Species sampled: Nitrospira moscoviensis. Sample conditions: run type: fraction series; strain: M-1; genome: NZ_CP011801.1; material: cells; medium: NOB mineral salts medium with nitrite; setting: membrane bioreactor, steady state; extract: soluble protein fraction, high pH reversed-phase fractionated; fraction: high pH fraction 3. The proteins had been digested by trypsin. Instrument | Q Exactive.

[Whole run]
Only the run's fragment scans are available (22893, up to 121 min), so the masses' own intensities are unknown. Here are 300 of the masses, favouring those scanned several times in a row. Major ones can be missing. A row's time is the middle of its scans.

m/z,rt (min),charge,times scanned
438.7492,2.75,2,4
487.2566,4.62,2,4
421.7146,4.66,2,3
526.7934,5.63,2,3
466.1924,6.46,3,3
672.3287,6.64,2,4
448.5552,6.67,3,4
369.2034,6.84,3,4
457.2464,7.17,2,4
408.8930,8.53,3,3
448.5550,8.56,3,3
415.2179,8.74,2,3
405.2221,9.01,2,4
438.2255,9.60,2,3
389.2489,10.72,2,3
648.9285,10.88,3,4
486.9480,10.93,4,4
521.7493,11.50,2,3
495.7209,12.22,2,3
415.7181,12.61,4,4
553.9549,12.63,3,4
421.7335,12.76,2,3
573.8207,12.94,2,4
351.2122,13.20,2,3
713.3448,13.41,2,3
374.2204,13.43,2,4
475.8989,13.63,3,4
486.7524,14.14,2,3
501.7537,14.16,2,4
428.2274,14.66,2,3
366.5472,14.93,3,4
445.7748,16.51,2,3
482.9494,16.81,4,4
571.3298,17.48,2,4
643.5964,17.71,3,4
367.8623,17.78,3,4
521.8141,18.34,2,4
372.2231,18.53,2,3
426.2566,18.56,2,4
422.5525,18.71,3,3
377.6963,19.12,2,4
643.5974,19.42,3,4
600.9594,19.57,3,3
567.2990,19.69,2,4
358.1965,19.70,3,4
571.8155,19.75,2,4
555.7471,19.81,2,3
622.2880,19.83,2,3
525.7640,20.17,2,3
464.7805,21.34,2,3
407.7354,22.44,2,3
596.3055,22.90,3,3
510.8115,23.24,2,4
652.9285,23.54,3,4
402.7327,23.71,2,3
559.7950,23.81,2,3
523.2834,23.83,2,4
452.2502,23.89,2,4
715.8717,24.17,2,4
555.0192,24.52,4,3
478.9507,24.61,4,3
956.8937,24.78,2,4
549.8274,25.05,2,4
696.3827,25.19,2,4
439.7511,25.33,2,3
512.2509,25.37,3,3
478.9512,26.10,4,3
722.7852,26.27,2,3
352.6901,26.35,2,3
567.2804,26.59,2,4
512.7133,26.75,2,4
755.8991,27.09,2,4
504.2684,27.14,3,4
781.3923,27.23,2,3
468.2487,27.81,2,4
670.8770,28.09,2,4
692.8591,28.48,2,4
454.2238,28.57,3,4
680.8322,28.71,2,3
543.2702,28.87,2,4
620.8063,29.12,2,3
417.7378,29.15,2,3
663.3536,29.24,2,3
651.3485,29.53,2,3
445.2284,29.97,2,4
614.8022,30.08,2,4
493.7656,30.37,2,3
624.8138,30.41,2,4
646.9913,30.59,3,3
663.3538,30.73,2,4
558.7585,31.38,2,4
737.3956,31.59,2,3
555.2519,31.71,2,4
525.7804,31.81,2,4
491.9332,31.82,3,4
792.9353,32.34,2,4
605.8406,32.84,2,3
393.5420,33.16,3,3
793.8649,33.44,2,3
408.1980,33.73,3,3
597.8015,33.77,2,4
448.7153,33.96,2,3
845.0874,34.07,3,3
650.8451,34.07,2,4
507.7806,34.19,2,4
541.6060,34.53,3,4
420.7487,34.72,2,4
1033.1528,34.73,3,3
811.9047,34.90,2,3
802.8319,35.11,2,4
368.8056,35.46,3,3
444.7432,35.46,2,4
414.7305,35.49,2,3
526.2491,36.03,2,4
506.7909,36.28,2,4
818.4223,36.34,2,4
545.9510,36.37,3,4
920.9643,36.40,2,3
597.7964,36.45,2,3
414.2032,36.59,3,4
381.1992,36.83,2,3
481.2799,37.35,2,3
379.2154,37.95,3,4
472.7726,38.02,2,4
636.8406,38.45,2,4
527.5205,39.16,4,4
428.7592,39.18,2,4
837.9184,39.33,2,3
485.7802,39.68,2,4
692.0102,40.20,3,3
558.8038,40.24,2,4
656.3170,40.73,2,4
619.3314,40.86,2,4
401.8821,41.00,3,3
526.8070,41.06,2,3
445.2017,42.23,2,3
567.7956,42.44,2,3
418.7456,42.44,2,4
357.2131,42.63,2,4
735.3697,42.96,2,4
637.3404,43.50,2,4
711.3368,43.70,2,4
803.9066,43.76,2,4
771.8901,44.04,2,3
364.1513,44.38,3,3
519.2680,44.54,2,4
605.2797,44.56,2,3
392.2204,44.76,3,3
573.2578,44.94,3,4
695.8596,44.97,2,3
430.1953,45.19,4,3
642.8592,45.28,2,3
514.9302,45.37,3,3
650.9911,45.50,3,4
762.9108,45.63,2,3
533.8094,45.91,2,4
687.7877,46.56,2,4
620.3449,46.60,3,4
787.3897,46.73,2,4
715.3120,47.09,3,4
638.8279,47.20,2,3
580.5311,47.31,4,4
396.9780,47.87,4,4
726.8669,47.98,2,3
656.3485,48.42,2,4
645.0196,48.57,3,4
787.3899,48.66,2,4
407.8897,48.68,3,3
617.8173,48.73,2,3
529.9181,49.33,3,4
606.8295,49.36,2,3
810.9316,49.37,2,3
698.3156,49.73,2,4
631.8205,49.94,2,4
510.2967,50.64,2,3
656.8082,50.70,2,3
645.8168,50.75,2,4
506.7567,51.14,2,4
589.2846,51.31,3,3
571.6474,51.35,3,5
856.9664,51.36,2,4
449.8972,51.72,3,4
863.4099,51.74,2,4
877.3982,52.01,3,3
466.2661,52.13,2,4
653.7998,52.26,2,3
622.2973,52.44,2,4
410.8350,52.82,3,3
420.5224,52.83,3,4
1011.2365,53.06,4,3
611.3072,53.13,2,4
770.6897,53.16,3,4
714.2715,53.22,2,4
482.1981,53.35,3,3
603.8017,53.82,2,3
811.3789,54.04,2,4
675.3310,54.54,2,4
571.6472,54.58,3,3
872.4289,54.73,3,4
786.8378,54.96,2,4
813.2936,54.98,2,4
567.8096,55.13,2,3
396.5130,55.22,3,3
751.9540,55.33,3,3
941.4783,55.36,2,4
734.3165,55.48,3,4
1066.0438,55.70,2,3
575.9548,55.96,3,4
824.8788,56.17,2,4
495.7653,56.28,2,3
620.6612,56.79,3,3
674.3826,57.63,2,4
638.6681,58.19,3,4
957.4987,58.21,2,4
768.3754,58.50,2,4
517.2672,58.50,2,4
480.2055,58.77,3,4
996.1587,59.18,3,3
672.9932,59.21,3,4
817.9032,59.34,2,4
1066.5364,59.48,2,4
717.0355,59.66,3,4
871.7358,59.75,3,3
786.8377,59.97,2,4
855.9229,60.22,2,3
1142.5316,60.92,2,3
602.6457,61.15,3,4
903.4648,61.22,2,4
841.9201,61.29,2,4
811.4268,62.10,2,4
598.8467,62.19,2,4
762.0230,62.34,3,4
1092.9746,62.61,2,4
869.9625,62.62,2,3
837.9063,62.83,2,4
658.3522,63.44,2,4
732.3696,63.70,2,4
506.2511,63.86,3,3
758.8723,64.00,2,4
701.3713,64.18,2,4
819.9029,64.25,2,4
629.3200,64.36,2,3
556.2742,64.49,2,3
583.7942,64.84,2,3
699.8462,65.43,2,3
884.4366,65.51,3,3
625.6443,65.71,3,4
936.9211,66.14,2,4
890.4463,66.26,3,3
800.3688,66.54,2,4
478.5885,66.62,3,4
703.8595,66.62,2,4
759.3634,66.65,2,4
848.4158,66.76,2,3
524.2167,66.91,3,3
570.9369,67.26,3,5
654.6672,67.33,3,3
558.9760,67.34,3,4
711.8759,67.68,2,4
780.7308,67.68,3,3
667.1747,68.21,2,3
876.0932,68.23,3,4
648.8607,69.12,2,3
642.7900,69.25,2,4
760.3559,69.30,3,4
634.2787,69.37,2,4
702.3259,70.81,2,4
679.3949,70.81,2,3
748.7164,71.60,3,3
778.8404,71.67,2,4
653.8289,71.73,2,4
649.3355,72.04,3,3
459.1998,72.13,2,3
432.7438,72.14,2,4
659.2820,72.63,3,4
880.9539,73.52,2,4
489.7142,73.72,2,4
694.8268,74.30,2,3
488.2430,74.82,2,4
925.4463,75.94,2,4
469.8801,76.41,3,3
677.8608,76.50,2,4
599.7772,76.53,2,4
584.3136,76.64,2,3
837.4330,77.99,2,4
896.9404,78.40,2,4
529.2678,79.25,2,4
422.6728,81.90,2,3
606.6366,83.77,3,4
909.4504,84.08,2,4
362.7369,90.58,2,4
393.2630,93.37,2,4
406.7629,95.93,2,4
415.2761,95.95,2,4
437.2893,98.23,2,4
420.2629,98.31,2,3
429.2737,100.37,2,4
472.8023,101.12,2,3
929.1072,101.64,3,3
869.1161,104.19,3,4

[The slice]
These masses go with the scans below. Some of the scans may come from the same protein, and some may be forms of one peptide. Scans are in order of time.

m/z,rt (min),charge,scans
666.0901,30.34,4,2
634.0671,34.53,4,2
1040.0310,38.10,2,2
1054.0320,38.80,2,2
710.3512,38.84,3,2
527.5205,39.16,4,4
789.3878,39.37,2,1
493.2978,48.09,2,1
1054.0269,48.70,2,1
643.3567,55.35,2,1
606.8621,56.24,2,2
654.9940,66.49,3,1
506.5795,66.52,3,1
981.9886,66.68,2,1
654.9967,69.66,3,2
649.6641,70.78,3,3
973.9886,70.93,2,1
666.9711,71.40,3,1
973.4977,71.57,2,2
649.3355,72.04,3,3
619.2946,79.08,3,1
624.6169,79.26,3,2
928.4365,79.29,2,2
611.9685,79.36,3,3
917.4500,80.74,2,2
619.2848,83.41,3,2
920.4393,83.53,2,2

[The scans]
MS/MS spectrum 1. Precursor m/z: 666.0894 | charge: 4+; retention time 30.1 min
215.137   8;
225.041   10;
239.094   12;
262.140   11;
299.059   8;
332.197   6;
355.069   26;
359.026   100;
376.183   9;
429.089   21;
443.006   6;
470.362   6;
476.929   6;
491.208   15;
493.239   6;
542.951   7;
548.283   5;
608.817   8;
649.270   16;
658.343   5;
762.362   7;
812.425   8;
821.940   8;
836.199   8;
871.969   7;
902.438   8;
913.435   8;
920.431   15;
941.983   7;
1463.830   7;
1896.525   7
Peak identities: y2 = 262.140, y3 = 376.183, y4 = 491.208, b14³⁺ = 548.283, y6 = 649.270, y7 = 762.362, b14²⁺ = 821.940, y9 = 920.431, b17-NH3²⁺ = 941.983
Top candidate: KLSKPC[Carbamidomethyl]QNKTEISQVGTISAN[Deamidated]NDK
ID confidence: likely
Other candidates: KLSKPC[Carbamidomethyl]QNKTEISQVGTISANN[Deamidated]DK [long shot]
Localization is not certain.

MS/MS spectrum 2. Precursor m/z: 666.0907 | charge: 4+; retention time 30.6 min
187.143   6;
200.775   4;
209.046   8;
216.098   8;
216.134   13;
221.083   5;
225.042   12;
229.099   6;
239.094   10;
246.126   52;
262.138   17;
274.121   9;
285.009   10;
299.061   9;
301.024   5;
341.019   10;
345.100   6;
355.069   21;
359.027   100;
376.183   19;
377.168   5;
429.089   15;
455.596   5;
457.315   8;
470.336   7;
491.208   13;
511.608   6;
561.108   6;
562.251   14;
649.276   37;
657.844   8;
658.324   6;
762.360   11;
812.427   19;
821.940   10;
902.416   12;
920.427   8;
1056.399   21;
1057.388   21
Peak identities: y2 = 262.138, y3 = 376.183, b4 = 457.315, y4 = 491.208, y5 = 562.251, y6 = 649.276, b11²⁺ = 657.844, y7 = 762.360, b14²⁺ = 821.940, y9-H2O = 902.416, y9 = 920.427
Top candidate: KLSKPC[Carbamidomethyl]QNKTEISQVGTISAN[Deamidated]NDK
ID confidence: toss-up
Other candidates: KLSKPC[Carbamidomethyl]QNKTEISQVGTISANN[Deamidated]DK [long shot]
Localization is not certain.

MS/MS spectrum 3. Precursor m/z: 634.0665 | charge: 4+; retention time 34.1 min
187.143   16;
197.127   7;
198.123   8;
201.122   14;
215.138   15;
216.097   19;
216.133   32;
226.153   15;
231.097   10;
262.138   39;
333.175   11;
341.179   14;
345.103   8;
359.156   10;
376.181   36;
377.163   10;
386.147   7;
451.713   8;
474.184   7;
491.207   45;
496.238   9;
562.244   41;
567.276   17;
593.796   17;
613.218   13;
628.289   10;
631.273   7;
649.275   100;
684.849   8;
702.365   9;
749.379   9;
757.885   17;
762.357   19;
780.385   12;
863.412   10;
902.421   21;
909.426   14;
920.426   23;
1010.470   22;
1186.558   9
Peak identities: internal TI-CO = 187.143, internal TI-H2O = 197.127, internal SK-H2O = 198.123, b2 = 201.122, internal TI = 215.138, internal SQ = 216.097, internal SK = 216.133, internal KP = 226.153, internal TE = 231.097, y2 = 262.138, internal N[Deamidated]ND = 345.103, y3-NH3 = 359.156, y3 = 376.181, internal PC[Carbamidomethyl]Q = 386.147, y9-H2O²⁺ = 451.713, y4-NH3 = 474.184, y4 = 491.207, y5 = 562.244, b10²⁺ = 593.796, y6 = 649.275, b12-H2O²⁺ = 684.849, b13²⁺ = 757.885, y7 = 762.357, y8 = 863.412, y9-H2O = 902.421, y9 = 920.426
Top candidate: LSKPC[Carbamidomethyl]QNKTEISQVGTISAN[Deamidated]NDK
ID confidence: toss-up
Other candidates: LSKPC[Carbamidomethyl]QNKTEISQVGTISANN[Deamidated]DK [toss-up]
Localization is not certain.

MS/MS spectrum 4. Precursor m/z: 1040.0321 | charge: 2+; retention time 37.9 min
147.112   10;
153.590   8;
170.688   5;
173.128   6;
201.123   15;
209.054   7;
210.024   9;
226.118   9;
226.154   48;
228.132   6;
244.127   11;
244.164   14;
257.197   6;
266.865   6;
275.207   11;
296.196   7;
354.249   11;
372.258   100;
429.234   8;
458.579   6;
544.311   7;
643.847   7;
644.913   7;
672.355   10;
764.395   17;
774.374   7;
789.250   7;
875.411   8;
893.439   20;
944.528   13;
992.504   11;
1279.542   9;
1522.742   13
Peak identities: y1 = 147.112, a2 = 173.128, b2 = 201.123, internal PK = 226.154, internal DK = 244.127, y2-H2O = 257.197, y2 = 275.207, b3-H2O = 296.196, y3-H2O = 354.249, y3 = 372.258, b4 = 429.234, y5 = 544.311, b6 = 672.355, y7 = 764.395, y8 = 893.439, y9 = 992.504, y14 = 1522.742
Top candidate: VTIDKDNSTIVEGYGDPKK
ID confidence: near certain
Other candidates: nothing close

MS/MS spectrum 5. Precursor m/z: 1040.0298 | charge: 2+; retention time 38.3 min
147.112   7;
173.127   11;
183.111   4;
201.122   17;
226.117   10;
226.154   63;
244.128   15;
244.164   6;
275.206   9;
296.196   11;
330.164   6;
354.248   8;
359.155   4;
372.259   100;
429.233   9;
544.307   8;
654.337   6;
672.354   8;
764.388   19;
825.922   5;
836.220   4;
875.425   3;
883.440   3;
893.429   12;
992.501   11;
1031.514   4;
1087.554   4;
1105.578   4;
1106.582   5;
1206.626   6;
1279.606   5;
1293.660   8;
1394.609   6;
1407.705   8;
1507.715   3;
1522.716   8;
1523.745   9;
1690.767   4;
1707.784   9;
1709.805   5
The same precursor as scan 4 and at about the same time. The peaks in common include scan 4's y1, y2, y3, y5, y7, y8, y9 and y14.
Peak identities: y1 = 147.112, a2 = 173.127, b2-H2O = 183.111, b2 = 201.122, internal PK = 226.154, internal DK = 244.128, y2 = 275.206, b3-H2O = 296.196, internal TID = 330.164, y3-H2O = 354.248, internal DKD = 359.155, y3 = 372.259, b4 = 429.233, y5 = 544.307, b6-H2O = 654.337, b6 = 672.354, y7 = 764.388, y15²⁺ = 825.922, y8-H2O = 875.425, y16²⁺ = 883.440, y8 = 893.429, y9 = 992.501, precursor-NH3²⁺ = 1031.514, b10 = 1087.554, y10 = 1105.578, y10 iso1 = 1106.582, y11 = 1206.626, y12 = 1293.660, y13 = 1407.705, y14 = 1522.716, b16-NH3 = 1690.767, b16 = 1707.784
Top candidate: VTIDKDNSTIVEGYGDPKK
ID confidence: near certain
Other candidates: nothing close

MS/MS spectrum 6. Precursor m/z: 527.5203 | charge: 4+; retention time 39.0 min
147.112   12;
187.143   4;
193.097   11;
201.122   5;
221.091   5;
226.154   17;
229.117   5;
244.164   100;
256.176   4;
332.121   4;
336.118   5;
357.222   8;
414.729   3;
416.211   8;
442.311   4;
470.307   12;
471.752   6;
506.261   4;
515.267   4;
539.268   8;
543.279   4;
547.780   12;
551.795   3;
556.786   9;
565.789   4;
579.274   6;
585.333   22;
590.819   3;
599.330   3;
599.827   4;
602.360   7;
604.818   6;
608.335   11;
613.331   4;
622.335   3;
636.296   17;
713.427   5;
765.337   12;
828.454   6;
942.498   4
Peak identities: y1 = 147.112, internal GY-CO = 193.097, internal VT = 201.122, internal GY = 221.091, y2-H2O = 226.154, internal ID = 229.117, y2 = 244.164, b2 = 256.176, internal YGD = 336.118, b3 = 357.222, b7²⁺ = 414.729, y4 = 416.211, a4 = 442.311, b4 = 470.307, b8²⁺ = 471.752, b9-H2O²⁺ = 506.261, b9²⁺ = 515.267, b10-H2O²⁺ = 556.786, b10²⁺ = 565.789, y5 = 579.274, b5 = 585.333, b11-H2O²⁺ = 613.331, b11²⁺ = 622.335, y6 = 636.296, b6 = 713.427, y7 = 765.337, b7 = 828.454, b8 = 942.498
Top candidate: RVTIDKDNSTIVEGYGDPK
ID confidence: near certain
Other candidates: nothing close

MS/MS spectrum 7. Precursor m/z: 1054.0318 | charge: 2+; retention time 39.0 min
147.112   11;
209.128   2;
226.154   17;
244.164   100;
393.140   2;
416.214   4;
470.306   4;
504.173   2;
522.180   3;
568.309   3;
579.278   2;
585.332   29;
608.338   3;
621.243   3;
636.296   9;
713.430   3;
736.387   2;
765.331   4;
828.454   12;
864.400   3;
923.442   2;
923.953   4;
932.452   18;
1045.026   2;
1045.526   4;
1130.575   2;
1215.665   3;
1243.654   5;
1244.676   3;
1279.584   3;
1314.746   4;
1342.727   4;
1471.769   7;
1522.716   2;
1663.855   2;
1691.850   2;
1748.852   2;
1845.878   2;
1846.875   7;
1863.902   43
The same neutral mass as scan 6, at another charge and at about the same time. Recurring here: that scan's b6, b7, y1, y2, y4, y5, y6 and y7.
Peak identities: y1 = 147.112, y2-H2O = 226.154, y2 = 244.164, internal GYGD = 393.140, y4 = 416.214, b4 = 470.306, b5-NH3 = 568.309, y5 = 579.278, b5 = 585.332, y6 = 636.296, b6 = 713.430, b13²⁺ = 736.387, y7 = 765.331, b7 = 828.454, y8 = 864.400, b17-H2O²⁺ = 923.442, b17²⁺ = 932.452, precursor-H2O²⁺ = 1045.026, precursor-NH3²⁺ = 1045.526, b10 = 1130.575, a11 = 1215.665, b11 = 1243.654, b12 = 1342.727, b13 = 1471.769, a15 = 1663.855, b15 = 1691.850, b17-H2O = 1845.878, b17-NH3 = 1846.875, b17 = 1863.902
Top candidate: RVTIDKDNSTIVEGYGDPK
ID confidence: near certain
Other candidates: nothing close

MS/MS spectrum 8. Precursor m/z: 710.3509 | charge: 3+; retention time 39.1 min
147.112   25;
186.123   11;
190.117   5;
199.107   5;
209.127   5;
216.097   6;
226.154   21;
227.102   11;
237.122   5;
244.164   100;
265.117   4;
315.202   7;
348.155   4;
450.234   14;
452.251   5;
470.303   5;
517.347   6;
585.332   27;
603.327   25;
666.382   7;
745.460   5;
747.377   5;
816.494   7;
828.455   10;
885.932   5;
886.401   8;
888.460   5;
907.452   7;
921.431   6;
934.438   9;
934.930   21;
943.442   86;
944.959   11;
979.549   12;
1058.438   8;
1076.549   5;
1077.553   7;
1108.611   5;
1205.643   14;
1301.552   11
Peak identities: y1 = 147.112, y2-H2O = 226.154, y2 = 244.164, b4 = 470.303, b5 = 585.332, b13²⁺ = 747.377, b7 = 828.455, b16²⁺ = 885.932, b17-H2O²⁺ = 934.438, b17-NH3²⁺ = 934.930, b17²⁺ = 943.442
Top candidate: RVTIDKDNSTIVEGYGDPK with a sodium ion in place of a proton (+21.982 Da); the site is not settled
ID confidence: toss-up
Other candidates: nothing close

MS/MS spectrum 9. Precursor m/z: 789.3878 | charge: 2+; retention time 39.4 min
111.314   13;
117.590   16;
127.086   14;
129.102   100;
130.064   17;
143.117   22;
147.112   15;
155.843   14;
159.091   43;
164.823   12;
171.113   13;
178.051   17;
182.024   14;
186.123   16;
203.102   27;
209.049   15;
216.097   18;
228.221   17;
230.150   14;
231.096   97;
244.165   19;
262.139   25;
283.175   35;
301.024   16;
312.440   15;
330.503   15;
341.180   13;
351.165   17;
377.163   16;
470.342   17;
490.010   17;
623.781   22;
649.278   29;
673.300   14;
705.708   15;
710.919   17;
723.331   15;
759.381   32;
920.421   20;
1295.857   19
Peak identities: y1-H2O = 129.102, y1 = 147.112, a2 = 203.102, b2 = 231.096, y2 = 262.139, y3 = 377.163, y6 = 649.278, y9 = 920.421
Top candidate: TEISQVGTISANN[Deamidated]DK
ID confidence: likely
Other candidates: nothing close

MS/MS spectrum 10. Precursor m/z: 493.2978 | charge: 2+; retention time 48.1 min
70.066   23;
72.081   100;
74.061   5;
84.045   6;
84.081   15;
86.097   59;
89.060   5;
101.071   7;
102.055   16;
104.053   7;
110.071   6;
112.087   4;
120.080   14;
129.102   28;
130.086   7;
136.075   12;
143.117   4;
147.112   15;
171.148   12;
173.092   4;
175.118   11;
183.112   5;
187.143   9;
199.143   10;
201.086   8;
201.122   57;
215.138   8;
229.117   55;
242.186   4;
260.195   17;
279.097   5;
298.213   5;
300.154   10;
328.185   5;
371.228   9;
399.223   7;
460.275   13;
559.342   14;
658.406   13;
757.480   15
Peak identities: imm(V) = 72.081, imm(E-H2O) = 84.045, imm(K-NH3) = 84.081, imm(L/I) = 86.097, imm(E) = 102.055, y1-H2O = 129.102, y1-NH3 = 130.086, y1 = 147.112, internal VV-CO = 171.148, internal AE-CO = 173.092, internal VV = 199.143, internal AE = 201.086, a2 = 201.122, b2 = 229.117, y2-H2O = 242.186, y2 = 260.195, internal VVV = 298.213, internal VAE = 300.154, b3 = 328.185, y3-H2O = 371.228, internal VVAE = 399.223, y4 = 460.275, y5 = 559.342, y6 = 658.406, y7 = 757.480
Top candidate: VEVVVAELK
ID confidence: near certain
Other candidates: nothing close

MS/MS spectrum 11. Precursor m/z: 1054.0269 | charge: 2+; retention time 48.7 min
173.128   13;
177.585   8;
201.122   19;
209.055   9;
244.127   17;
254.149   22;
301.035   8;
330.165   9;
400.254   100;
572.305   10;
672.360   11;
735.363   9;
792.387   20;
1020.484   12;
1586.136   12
Peak identities: a2 = 173.128, b2 = 201.122, internal DK = 244.127, internal PK[Formyl] = 254.149, internal TID = 330.165, y3 = 400.254, y5 = 572.305, b6 = 672.360, y6 = 735.363, y7 = 792.387, y9 = 1020.484
Top candidate: VTIDKDNSTIVEGYGDPK[Formyl]K
ID confidence: toss-up
Other candidates: nothing close

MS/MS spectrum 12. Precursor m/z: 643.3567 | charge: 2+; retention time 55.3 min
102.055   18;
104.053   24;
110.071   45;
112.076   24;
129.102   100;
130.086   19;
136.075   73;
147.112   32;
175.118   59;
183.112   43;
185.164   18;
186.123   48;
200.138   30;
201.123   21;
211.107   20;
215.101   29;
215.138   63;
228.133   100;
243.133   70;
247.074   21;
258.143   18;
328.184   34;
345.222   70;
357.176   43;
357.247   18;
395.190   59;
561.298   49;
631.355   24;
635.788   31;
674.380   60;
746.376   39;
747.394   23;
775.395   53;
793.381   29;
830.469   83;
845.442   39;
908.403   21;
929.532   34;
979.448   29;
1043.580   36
Peak identities: imm(E) = 102.055, y1 = 175.118, a2 = 215.138, b2 = 243.133, y3 = 345.222, b3 = 357.176, y5 = 561.298, y6 = 674.380, y7 = 830.469, y8 = 929.532, y9 = 1043.580
Top candidate: LENVK[Formyl]LTDLGR
ID confidence: very likely
Other candidates: nothing close

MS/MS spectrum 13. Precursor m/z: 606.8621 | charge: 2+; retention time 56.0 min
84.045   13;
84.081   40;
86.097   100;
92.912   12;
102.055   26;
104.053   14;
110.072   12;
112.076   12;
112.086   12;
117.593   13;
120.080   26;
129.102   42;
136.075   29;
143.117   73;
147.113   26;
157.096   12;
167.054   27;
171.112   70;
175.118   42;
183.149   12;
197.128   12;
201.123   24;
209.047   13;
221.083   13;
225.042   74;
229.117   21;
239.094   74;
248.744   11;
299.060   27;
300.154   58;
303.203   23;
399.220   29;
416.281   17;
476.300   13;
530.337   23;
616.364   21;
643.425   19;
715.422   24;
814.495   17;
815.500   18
Peak identities: imm(E-H2O) = 84.045, imm(K-NH3) = 84.081, imm(L/I) = 86.097, imm(E) = 102.055, y1-H2O = 129.102, a2 = 143.117, y1 = 147.113, b2 = 171.112, internal VE-CO = 201.123, internal VE = 229.117, b3 = 300.154, y2 = 303.203, b4 = 399.220, y3 = 416.281, y5 = 616.364, y6 = 715.422, y7 = 814.495
Top candidate: AVEVVVAELK[Formyl]K
ID confidence: very likely
Other candidates: nothing close

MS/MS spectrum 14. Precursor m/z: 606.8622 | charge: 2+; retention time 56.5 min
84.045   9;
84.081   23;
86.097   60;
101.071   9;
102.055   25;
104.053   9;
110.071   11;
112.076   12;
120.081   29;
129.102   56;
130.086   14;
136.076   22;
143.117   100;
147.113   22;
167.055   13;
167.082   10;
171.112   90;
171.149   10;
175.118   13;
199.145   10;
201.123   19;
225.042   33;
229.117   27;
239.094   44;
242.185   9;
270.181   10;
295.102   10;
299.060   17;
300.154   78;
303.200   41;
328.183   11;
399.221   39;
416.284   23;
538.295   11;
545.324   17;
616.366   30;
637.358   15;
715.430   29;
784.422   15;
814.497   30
Same precursor as scan 13 and at about the same time. Recurring here: scan 13's b3, b4, y1, y2, y3, y5, y6 and y7.
Peak identities: imm(E-H2O) = 84.045, imm(K-NH3) = 84.081, imm(L/I) = 86.097, imm(E) = 102.055, y1-H2O = 129.102, y1-NH3 = 130.086, a2 = 143.117, y1 = 147.113, b2 = 171.112, internal VV-CO = 171.149, internal VV = 199.145, internal VE-CO = 201.123, internal VE = 229.117, internal LK[Formyl]-CO = 242.185, internal LK[Formyl] = 270.181, b3 = 300.154, y2 = 303.200, internal VEV = 328.183, b4 = 399.221, y3 = 416.284, y4 = 545.324, y5 = 616.366, y6 = 715.430, y7 = 814.497
Top candidate: AVEVVVAELK[Formyl]K
ID confidence: very likely
Other candidates: nothing close

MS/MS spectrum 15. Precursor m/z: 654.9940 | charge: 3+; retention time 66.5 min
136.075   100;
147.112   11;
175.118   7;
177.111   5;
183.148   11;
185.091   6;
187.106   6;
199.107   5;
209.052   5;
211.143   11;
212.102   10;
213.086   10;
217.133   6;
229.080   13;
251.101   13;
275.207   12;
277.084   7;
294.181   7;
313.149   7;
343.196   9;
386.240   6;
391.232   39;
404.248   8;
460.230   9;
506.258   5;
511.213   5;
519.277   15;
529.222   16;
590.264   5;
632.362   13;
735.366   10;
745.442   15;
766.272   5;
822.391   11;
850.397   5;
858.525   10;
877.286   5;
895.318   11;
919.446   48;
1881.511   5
Peak identities: y1 = 147.112, b2-CH4SO = 213.086, y2 = 275.207, b2 = 277.084, y3-H2O = 386.240, y3 = 404.248, y4 = 519.277, y5 = 632.362, y6 = 745.442, b6 = 766.272, y7 = 858.525, b7 = 895.318
Top candidate: M[Oxidation]EC[Carbamidomethyl]SLEEPLILIN[Deamidated]EKK
ID confidence: near certain
Other candidates: nothing close

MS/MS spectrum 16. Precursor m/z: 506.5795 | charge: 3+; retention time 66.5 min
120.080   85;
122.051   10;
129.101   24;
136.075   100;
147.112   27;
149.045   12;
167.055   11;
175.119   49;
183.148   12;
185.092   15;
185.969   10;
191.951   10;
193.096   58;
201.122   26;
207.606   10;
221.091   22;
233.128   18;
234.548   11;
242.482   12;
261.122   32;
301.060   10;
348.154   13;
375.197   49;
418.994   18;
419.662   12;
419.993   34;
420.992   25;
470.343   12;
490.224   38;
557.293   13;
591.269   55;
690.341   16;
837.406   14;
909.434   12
Peak identities: imm(F) = 120.080, imm(Y) = 136.075, y1 = 175.119, internal SP = 185.092, a2 = 193.096, internal IS = 201.122, b2 = 221.091, internal PY-CO = 233.128, internal PY = 261.122, internal SPY = 348.154, y3 = 375.197, y4 = 490.224, y5 = 591.269, y6 = 690.341, y7 = 837.406
Top candidate: GYISPYFVTN[Deamidated]AER
ID confidence: near certain
Other candidates: nothing close

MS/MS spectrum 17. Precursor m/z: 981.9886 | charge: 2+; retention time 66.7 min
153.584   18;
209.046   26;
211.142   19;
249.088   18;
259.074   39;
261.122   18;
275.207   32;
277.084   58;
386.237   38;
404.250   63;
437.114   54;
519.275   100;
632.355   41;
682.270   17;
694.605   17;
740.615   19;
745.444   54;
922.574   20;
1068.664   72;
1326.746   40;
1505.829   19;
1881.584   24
Same neutral mass as scan 15, at another charge and at about the same time. Recurring here: scan 15's b2, y2, y3, y4, y5 and y6.
Peak identities: internal PL = 211.142, a2 = 249.088, b2-H2O = 259.074, y2 = 275.207, b2 = 277.084, y3-H2O = 386.237, y3 = 404.250, b3 = 437.114, y4 = 519.275, y5 = 632.355, y6 = 745.444, y9 = 1068.664, y11 = 1326.746
Top candidate: M[Oxidation]EC[Carbamidomethyl]SLEEPLILIN[Deamidated]EKK
ID confidence: near certain
Other candidates: nothing close

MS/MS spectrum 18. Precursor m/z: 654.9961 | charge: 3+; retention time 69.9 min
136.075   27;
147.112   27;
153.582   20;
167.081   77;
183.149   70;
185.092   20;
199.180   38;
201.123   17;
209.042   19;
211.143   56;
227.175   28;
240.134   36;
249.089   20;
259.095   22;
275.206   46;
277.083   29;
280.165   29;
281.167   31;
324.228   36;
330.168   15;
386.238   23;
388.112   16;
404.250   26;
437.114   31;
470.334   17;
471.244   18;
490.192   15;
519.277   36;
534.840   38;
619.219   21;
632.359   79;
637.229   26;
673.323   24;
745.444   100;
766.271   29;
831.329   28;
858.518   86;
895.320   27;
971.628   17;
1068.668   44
Same neutral mass as scan 17, at another charge, but 3 min later. The peaks in common include scan 17's b2, b3, y2, y3, y4, y5, y6 and y9.
Peak identities: y1 = 147.112, internal PL-CO = 183.149, internal LI-CO = 199.180, internal SL = 201.123, internal PL = 211.143, internal LI = 227.175, a2 = 249.089, y2 = 275.206, b2 = 277.083, internal PLI = 324.228, y3-H2O = 386.238, y3 = 404.250, b3 = 437.114, internal LIN[Deamidated]E = 471.244, internal EC[Carbamidomethyl]SL = 490.192, y4 = 519.277, y9²⁺ = 534.840, b5-H2O = 619.219, y5 = 632.359, b5 = 637.229, y6 = 745.444, b6 = 766.271, y7 = 858.518, b7 = 895.320, y8 = 971.628, y9 = 1068.668
Top candidate: M[Oxidation]EC[Carbamidomethyl]SLEEPLILIN[Deamidated]EKK
ID confidence: near certain
Other candidates: nothing close

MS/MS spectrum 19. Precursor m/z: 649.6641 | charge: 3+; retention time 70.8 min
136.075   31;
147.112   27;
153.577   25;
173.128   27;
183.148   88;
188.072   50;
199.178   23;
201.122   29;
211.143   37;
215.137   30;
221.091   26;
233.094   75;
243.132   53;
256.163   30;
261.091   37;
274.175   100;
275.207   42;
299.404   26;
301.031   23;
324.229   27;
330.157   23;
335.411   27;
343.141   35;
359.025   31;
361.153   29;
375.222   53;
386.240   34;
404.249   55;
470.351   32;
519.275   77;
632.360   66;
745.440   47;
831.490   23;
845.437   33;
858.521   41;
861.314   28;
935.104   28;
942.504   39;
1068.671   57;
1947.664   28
Against scan 15, this peptide measures about 15.99 Da lighter. The peaks in common include that scan's y1, y2, y3, y4, y5, y6 and y7. Shifted by that mass: that scan's b2 to 261.091.
Peak identities: y1 = 147.112, a2 = 233.094, b2 = 261.091, y2 = 275.207, internal PLI = 324.229, internal C[Carbamidomethyl]SL-H2O = 343.141, internal C[Carbamidomethyl]SL = 361.153, y3-H2O = 386.240, y3 = 404.249, y4 = 519.275, y5 = 632.360, y6 = 745.440, y7 = 858.521, b7-H2O = 861.314, y9 = 1068.671
Top candidate: MEC[Carbamidomethyl]SLEEPLILIN[Deamidated]EKK
ID confidence: near certain
Other candidates: nothing close

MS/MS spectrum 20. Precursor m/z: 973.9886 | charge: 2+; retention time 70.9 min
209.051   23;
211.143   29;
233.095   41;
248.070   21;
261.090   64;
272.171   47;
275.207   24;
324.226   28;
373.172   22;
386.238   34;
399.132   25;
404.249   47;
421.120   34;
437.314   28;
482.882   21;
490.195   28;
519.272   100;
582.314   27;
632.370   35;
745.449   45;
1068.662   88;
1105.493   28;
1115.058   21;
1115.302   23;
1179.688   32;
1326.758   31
Same neutral mass as scan 19, at another charge and at about the same time. Shared peaks include that scan's b2, y2, y3, y4, y6 and y9.
Peak identities: internal PL = 211.143, a2 = 233.095, internal C[Carbamidomethyl]S = 248.070, b2 = 261.090, y2 = 275.207, internal PLI = 324.226, internal N[Deamidated]EK = 373.172, y3-H2O = 386.238, y3 = 404.249, b3 = 421.120, internal PLIL = 437.314, internal EC[Carbamidomethyl]SL = 490.195, y4 = 519.272, y6 = 745.449, y9 = 1068.662, y10-H2O = 1179.688, y11 = 1326.758
Top candidate: MEC[Carbamidomethyl]SLEEPLILIN[Deamidated]EKK
ID confidence: near certain
Other candidates: nothing close

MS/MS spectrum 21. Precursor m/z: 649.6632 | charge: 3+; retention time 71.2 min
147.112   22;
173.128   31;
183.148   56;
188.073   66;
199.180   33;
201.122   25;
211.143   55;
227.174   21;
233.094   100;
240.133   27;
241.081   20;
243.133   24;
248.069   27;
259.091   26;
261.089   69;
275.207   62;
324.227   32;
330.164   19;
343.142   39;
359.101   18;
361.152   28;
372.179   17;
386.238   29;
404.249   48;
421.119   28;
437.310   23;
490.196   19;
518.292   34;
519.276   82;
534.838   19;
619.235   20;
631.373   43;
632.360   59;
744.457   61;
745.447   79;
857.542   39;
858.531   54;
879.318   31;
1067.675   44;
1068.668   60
Same precursor as scan 19 and at about the same time. Recurring here: that scan's y1, y2, y3, y4, y5, y6, y7 and y9.
Peak identities: y1 = 147.112, internal SL-CO = 173.128, internal PL-CO = 183.148, internal LI-CO = 199.180, internal SL = 201.122, internal PL = 211.143, internal LI = 227.174, a2 = 233.094, internal EE-H2O = 241.081, internal LE = 243.133, internal C[Carbamidomethyl]S = 248.069, internal EE = 259.091, b2 = 261.089, y2 = 275.207, internal PLI = 324.227, internal SLE = 330.164, internal C[Carbamidomethyl]SL-H2O = 343.142, internal C[Carbamidomethyl]SL = 361.152, y3-H2O = 386.238, y3 = 404.249, b3 = 421.119, internal PLIL = 437.310, internal EC[Carbamidomethyl]SL = 490.196, y4 = 519.276, y9²⁺ = 534.838, y5 = 632.360, y6 = 745.447, y7 = 858.531, b7 = 879.318, y9 = 1068.668
Top candidate: MEC[Carbamidomethyl]SLEEPLILIN[Deamidated]EKK
ID confidence: near certain
Other candidates: nothing close

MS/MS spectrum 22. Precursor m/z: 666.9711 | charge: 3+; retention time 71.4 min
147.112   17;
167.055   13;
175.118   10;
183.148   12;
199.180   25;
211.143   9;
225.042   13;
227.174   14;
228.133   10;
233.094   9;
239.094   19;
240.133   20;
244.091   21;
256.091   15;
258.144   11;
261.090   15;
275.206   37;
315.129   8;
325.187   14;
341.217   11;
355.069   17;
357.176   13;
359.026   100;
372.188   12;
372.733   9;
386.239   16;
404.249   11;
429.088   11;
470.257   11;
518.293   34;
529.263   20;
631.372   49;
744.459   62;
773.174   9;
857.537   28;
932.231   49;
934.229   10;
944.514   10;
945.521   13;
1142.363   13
Relative to scan 19, the neutral mass is about 51.92 Da heavier. Recurring here: scan 19's b2, y1, y2 and y3.
Peak identities: y1 = 147.112, internal PL-CO = 183.148, internal LI-CO = 199.180, internal PL = 211.143, internal LI = 227.174, internal IN = 228.133, a2 = 233.094, internal EK-H2O = 240.133, internal NE = 244.091, internal EK = 258.144, b2 = 261.090, y2 = 275.206, internal LIN = 341.217, internal INE = 357.176, internal NEK = 372.188, y6²⁺ = 372.733, y3-H2O = 386.239, y3 = 404.249, internal LINE = 470.257, y4 = 518.293, y5 = 631.372, y6 = 744.459, y7 = 857.537, b7 = 932.231, b9 = 1142.363
Top candidate: MEC[Carbamidomethyl]SLEEPLILINEKK with an iron(III) ion in place of three protons (+52.911 Da) (unlocalised)
ID confidence: very likely
Other candidates: nothing close

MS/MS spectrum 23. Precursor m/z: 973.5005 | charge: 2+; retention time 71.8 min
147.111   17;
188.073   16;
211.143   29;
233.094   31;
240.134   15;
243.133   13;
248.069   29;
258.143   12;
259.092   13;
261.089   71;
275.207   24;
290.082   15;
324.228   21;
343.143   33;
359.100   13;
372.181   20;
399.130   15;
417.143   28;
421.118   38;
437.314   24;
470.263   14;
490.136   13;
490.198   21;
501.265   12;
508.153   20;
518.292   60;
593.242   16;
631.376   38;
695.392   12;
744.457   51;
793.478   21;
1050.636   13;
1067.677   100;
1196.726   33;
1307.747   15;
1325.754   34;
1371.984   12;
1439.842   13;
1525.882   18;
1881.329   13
Relative to scan 20, the neutral mass is about 0.98 Da lighter. The peaks in common include that scan's b2, b3 and y2. Moved by the same mass: that scan's y4 to 518.292, y6 to 744.457, y9 to 1067.677, y11 to 1325.754.
Peak identities: y1 = 147.111, internal PL = 211.143, a2 = 233.094, internal EK-H2O = 240.134, internal LE = 243.133, internal C[Carbamidomethyl]S = 248.069, internal EK = 258.143, internal EE = 259.092, b2 = 261.089, y2 = 275.207, internal EC[Carbamidomethyl] = 290.082, internal PLI = 324.228, b3 = 421.118, internal LINE = 470.263, b4-H2O = 490.136, internal EC[Carbamidomethyl]SL = 490.198, y4-NH3 = 501.265, b4 = 508.153, y4 = 518.292, y5 = 631.376, y6 = 744.457, y9 = 1067.677, y10 = 1196.726, y11-H2O = 1307.747, y11 = 1325.754, y13 = 1525.882
Top candidate: MEC[Carbamidomethyl]SLEEPLILINEKK
ID confidence: near certain
Other candidates: nothing close

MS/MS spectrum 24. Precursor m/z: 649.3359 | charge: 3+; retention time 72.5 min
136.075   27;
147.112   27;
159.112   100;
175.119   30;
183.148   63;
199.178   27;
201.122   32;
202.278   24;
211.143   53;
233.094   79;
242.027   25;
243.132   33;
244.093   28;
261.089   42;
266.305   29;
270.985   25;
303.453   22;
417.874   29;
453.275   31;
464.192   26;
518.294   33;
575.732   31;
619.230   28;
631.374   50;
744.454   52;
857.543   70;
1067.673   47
Same neutral mass as scan 23, in a different charge state. Shared peaks include that scan's b2, y1, y4, y5, y6 and y9.
Peak identities: y1 = 147.112, a2 = 233.094, b2 = 261.089, y4 = 518.294, y5 = 631.374, y6 = 744.454, y7 = 857.543, y9 = 1067.673
Top candidate: MEC[Carbamidomethyl]SLEEPLILINEKK
ID confidence: very likely
Other candidates: nothing close

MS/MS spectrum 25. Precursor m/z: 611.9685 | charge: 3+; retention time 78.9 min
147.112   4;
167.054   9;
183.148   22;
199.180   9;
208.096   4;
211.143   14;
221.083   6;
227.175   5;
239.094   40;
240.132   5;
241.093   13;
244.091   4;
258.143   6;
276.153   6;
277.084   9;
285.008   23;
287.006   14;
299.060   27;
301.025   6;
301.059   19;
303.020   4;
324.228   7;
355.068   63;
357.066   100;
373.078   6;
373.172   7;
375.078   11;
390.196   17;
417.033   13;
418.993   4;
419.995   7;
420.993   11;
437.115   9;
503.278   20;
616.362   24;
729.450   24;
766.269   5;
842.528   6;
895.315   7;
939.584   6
Against scan 15, the neutral mass is about 129.08 Da lighter. Recurring here: that scan's b2, b6, b7 and y1. Moved by the same mass: scan 15's y4 to 390.196 (y3 here), y5 to 503.278 (y4 here), y6 to 616.362 (y5 here), y7 to 729.450 (y6 here).
Peak identities: y1 = 147.112, y2-H2O = 258.143, y2 = 276.153, b2 = 277.084, internal PLI = 324.228, y3-NH3 = 373.172, y3 = 390.196, b3 = 437.115, y4 = 503.278, y5 = 616.362, y6 = 729.450, b6 = 766.269, y7 = 842.528, b7 = 895.315, y8 = 939.584
Top candidate: M[Oxidation]EC[Carbamidomethyl]SLEEPLILINEK
ID confidence: near certain
Other candidates: nothing close

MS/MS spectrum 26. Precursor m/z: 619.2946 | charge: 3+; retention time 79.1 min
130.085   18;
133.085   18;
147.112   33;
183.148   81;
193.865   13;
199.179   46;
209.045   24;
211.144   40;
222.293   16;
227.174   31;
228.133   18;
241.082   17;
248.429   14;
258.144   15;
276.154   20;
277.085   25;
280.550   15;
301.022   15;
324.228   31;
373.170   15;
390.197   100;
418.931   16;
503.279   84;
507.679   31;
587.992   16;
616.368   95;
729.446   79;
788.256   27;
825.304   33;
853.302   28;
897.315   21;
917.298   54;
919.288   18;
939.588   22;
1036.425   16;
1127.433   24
Relative to scan 25, this peptide measures about 21.98 Da heavier. Shared peaks include that scan's b2, y1, y2, y3, y4, y5, y6 and y8. Shifted by that mass: that scan's b6 to 788.256, b7 to 917.298.
Peak identities: y1-NH3 = 130.085, y1 = 147.112, internal PL-CO = 183.148, internal LI-CO = 199.179, internal PL = 211.144, internal LI = 227.174, internal IN = 228.133, y2-H2O = 258.144, y2 = 276.154, b2 = 277.085, internal PLI = 324.228, y3-NH3 = 373.170, y3 = 390.197, y4 = 503.279, y5 = 616.368, y6 = 729.446, b6 = 788.256, b7-CH4SO = 853.302, b7 = 917.298, y8 = 939.588, b9 = 1127.433
Top candidate: M[Oxidation]EC[Carbamidomethyl]SLEEPLILINEK, carrying a sodium ion in place of a proton (+21.982 Da) at an undetermined site
ID confidence: very likely
Other candidates: nothing close

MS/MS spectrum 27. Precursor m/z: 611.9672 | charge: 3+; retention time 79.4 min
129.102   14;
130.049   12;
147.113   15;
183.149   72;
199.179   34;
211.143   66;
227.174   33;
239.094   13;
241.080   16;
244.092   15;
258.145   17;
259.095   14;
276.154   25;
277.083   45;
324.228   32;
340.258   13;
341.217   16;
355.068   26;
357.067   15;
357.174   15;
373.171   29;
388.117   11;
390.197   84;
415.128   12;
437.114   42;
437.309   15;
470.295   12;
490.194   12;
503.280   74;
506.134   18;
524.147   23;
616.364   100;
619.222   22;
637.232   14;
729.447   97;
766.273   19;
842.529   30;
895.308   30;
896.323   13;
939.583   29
The same precursor as scan 25 and at about the same time. Recurring here: scan 25's y1, y2, y3, y4, y5, y6, y7 and y8.
Peak identities: y1-H2O = 129.102, y1 = 147.113, internal PL-CO = 183.149, internal LI-CO = 199.179, internal PL = 211.143, internal LI = 227.174, internal NE = 244.092, y2-H2O = 258.145, y2 = 276.154, b2 = 277.083, internal PLI = 324.228, internal LIL = 340.258, internal LIN = 341.217, internal INE = 357.174, y3-NH3 = 373.171, y3 = 390.197, b3 = 437.114, internal PLIL = 437.309, y8²⁺ = 470.295, internal EC[Carbamidomethyl]SL = 490.194, y4 = 503.280, b4-H2O = 506.134, b4 = 524.147, y5 = 616.364, b5-H2O = 619.222, b5 = 637.232, y6 = 729.447, b6 = 766.273, y7 = 842.529, b7 = 895.308, y8 = 939.583
Top candidate: M[Oxidation]EC[Carbamidomethyl]SLEEPLILINEK
ID confidence: near certain
Other candidates: nothing close

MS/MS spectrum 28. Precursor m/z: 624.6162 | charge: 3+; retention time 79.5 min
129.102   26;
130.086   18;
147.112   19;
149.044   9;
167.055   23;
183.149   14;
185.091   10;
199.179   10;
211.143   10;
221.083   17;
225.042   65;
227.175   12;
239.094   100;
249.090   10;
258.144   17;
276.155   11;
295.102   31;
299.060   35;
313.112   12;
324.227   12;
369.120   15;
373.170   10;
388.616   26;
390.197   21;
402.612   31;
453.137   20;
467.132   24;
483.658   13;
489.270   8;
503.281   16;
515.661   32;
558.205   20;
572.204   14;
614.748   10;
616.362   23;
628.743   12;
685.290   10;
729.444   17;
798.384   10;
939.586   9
Compared with scan 25, the neutral mass is about 37.94 Da heavier. Shared peaks include scan 25's y1, y2, y3, y4, y5, y6 and y8.
Peak identities: y1-H2O = 129.102, y1-NH3 = 130.086, y1 = 147.112, y2-H2O = 258.144, y2 = 276.155, internal PLI = 324.227, y3-NH3 = 373.170, y3 = 390.197, y4 = 503.281, y5 = 616.362, y6 = 729.444, y8 = 939.586
Top candidate: M[Oxidation]EC[Carbamidomethyl]SLEEPLILINEK and a calcium ion in place of two protons (+37.947 Da), position not fixed by the fragments
ID confidence: very likely
Other candidates: nothing close

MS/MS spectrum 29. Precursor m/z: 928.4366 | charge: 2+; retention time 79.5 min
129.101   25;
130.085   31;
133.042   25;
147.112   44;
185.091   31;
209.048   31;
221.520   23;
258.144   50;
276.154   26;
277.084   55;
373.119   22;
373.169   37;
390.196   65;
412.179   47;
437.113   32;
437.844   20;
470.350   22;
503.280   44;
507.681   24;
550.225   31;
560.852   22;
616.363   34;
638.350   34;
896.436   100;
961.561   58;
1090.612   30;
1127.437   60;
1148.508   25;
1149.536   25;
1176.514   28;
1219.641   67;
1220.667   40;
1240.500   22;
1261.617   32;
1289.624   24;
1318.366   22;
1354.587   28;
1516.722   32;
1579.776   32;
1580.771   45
Same neutral mass as scan 26, in a different charge state and at about the same time. A modification may sit on another residue here, which would move the fragments between the two sites. Recurring here: scan 26's b2, b9, y1, y2, y3, y4 and y5.
Peak identities: y1-H2O = 129.101, y1-NH3 = 130.085, imm(C(cam)) = 133.042, y1 = 147.112, y2-H2O = 258.144, y2 = 276.154, b2 = 277.084, y3-NH3 = 373.169, y3 = 390.196, b3 = 437.113, y4 = 503.280, y5 = 616.363, precursor-CH4SO²⁺ = 896.436, y9 = 1090.612, b9 = 1127.437, b10-CH4SO = 1176.514, y10 = 1219.641, b10 = 1240.500, b13-CH4SO = 1516.722, y13 = 1579.776, y13 iso1 = 1580.771
Top candidate: M[Oxidation]EC[Carbamidomethyl]SLEEPLILINEK + a sodium ion in place of a proton (+21.982 Da) (site open)
ID confidence: very likely
Other candidates: nothing close

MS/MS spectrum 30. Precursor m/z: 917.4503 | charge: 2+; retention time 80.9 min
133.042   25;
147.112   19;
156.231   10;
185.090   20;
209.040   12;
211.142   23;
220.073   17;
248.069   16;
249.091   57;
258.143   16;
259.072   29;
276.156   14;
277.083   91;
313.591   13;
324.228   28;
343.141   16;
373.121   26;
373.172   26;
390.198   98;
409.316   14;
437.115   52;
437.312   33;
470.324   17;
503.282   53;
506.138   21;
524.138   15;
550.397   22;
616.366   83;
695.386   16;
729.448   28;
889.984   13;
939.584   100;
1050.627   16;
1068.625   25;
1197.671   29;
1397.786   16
The same neutral mass as scan 25, at another charge, but 2 min later. The peaks in common include that scan's b3, y1, y2, y3, y4, y5, y6 and y8.
Peak identities: imm(C(cam)) = 133.042, y1 = 147.112, internal PL = 211.142, internal C[Carbamidomethyl]S-CO = 220.073, internal C[Carbamidomethyl]S = 248.069, a2 = 249.091, y2-H2O = 258.143, b2-H2O = 259.072, y2 = 276.156, b2 = 277.083, internal PLI = 324.228, y3-NH3 = 373.172, y3 = 390.198, b3 = 437.115, internal PLIL = 437.312, y4 = 503.282, b4-H2O = 506.138, internal PLILI = 550.397, y5 = 616.366, y6 = 729.448, y8 = 939.584, y9-H2O = 1050.627, y9 = 1068.625, y10 = 1197.671, y12 = 1397.786
Top candidate: M[Oxidation]EC[Carbamidomethyl]SLEEPLILINEK
ID confidence: near certain
Other candidates: nothing close

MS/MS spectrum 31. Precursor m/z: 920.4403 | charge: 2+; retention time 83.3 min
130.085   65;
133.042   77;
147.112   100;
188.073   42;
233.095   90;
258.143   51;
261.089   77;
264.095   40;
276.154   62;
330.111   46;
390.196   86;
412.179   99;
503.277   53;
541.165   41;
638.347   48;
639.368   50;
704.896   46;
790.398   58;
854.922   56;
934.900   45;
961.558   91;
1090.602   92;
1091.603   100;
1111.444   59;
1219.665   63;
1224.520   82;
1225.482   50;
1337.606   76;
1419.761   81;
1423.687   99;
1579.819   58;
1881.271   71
Relative to scan 29, the neutral mass is about 15.99 Da lighter. Shared peaks include scan 29's y1, y2, y3, y4, y9 and y10. Moved by the same mass: scan 29's b2 to 261.089, b9 to 1111.444, b10 to 1224.520.
Peak identities: y1-NH3 = 130.085, imm(C(cam)) = 133.042, y1 = 147.112, a2 = 233.095, y2-H2O = 258.143, b2 = 261.089, y2 = 276.154, y3 = 390.196, y4 = 503.277, y13²⁺ = 790.398, y14²⁺ = 854.922, y9 = 1090.602, y9 iso1 = 1091.603, b9 = 1111.444, y10 = 1219.665, b10 = 1224.520, b11 = 1337.606, y12 = 1419.761
Top candidate: MEC[Carbamidomethyl]SLEEPLILINEK with a sodium ion in place of a proton (+21.982 Da); the site is not settled
ID confidence: very likely
Other candidates: nothing close

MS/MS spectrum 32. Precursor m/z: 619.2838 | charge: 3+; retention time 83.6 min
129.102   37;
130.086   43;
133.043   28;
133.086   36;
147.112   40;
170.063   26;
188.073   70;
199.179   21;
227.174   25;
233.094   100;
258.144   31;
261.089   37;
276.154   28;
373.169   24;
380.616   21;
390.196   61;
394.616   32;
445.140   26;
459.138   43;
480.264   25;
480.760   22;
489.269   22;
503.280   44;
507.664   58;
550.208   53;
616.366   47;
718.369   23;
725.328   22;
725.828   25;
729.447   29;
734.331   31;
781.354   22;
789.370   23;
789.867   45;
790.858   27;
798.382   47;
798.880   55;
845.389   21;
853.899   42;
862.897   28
Against scan 28, the neutral mass is about 16.00 Da lighter. Shared peaks include scan 28's y1, y2, y3, y4, y5 and y6.
Peak identities: y1-H2O = 129.102, y1-NH3 = 130.086, imm(C(cam)) = 133.043, y1 = 147.112, internal LI-CO = 199.179, internal LI = 227.174, a2 = 233.094, y2-H2O = 258.144, b2 = 261.089, y2 = 276.154, y3-NH3 = 373.169, y3 = 390.196, y4 = 503.280, y5 = 616.366, y12²⁺ = 718.369, y6 = 729.447, y13-H2O²⁺ = 789.370, y13-NH3²⁺ = 789.867, y13²⁺ = 798.382, y13²⁺ iso1 = 798.880, y14-H2O²⁺ = 853.899, y14²⁺ = 862.897
Top candidate: MEC[Carbamidomethyl]SLEEPLILINEK, carrying a calcium ion in place of two protons (+37.947 Da) at an undetermined site
ID confidence: very likely
Other candidates: nothing close

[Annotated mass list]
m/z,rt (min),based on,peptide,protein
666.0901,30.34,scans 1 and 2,KLSKPC[Carbamidomethyl]QNKTEISQVGTISAN[Deamidated]NDK (site uncertain),groEL
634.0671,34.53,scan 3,LSKPC[Carbamidomethyl]QNKTEISQVGTISAN[Deamidated]NDK (site uncertain),groEL
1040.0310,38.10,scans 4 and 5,VTIDKDNSTIVEGYGDPKK,groEL
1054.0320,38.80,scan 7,RVTIDKDNSTIVEGYGDPK,groEL
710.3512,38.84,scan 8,"RVTIDKDNSTIVEGYGDPK and a sodium ion in place of a proton (+21.982 Da), position not fixed by the fragments (only a guess)","groEL, if the peptide is right"
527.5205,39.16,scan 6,RVTIDKDNSTIVEGYGDPK,groEL
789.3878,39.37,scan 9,TEISQVGTISANN[Deamidated]DK (uncertain),"groEL, if the peptide is right"
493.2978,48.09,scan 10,VEVVVAELK,groEL
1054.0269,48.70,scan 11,VTIDKDNSTIVEGYGDPK[Formyl]K (only a guess),"groEL, if the peptide is right"
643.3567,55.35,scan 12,LENVK[Formyl]LTDLGR,groEL
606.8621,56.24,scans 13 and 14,AVEVVVAELK[Formyl]K,groEL
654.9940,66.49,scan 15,M[Oxidation]EC[Carbamidomethyl]SLEEPLILIN[Deamidated]EKK,groEL
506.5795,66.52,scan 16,GYISPYFVTN[Deamidated]AER,groEL
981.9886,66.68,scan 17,M[Oxidation]EC[Carbamidomethyl]SLEEPLILIN[Deamidated]EKK,groEL
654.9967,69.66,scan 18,M[Oxidation]EC[Carbamidomethyl]SLEEPLILIN[Deamidated]EKK,groEL
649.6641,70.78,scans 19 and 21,MEC[Carbamidomethyl]SLEEPLILIN[Deamidated]EKK,groEL
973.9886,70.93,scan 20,MEC[Carbamidomethyl]SLEEPLILIN[Deamidated]EKK,groEL
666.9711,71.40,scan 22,MEC[Carbamidomethyl]SLEEPLILINEKK + an iron(III) ion in place of three protons (+52.911 Da) (site open),groEL
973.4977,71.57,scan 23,MEC[Carbamidomethyl]SLEEPLILINEKK,groEL
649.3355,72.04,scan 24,MEC[Carbamidomethyl]SLEEPLILINEKK,groEL
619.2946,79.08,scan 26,M[Oxidation]EC[Carbamidomethyl]SLEEPLILINEK + a sodium ion in place of a proton (+21.982 Da) (site open),groEL
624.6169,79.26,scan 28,"M[Oxidation]EC[Carbamidomethyl]SLEEPLILINEK, carrying a calcium ion in place of two protons (+37.947 Da) at an undetermined site",groEL
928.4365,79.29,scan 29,M[Oxidation]EC[Carbamidomethyl]SLEEPLILINEK + a sodium ion in place of a proton (+21.982 Da) (site open),groEL
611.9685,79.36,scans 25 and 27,M[Oxidation]EC[Carbamidomethyl]SLEEPLILINEK,groEL
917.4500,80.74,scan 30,M[Oxidation]EC[Carbamidomethyl]SLEEPLILINEK,groEL
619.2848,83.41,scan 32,MEC[Carbamidomethyl]SLEEPLILINEK with a calcium ion in place of two protons (+37.947 Da); the site is not settled,groEL
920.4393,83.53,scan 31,"MEC[Carbamidomethyl]SLEEPLILINEK, carrying a sodium ion in place of a proton (+21.982 Da) at an undetermined site",groEL

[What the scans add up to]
- Scans 1, 2, 3, 4, 5, 6, 7, 10, 12, 13, 14, 15, 16, 17, 18, 19, 20, 21, 22, 23, 24, 25, 26, 27, 28, 29, 30, 31 and 32: 10 peptides of Chaperonin GroEL (groEL, A0A0K2G9S5). These scans cover residues 122-155, 197-225, 308-318 and 321-340 of its 545 residues. Scans 8, 9 and 11 may belong here too.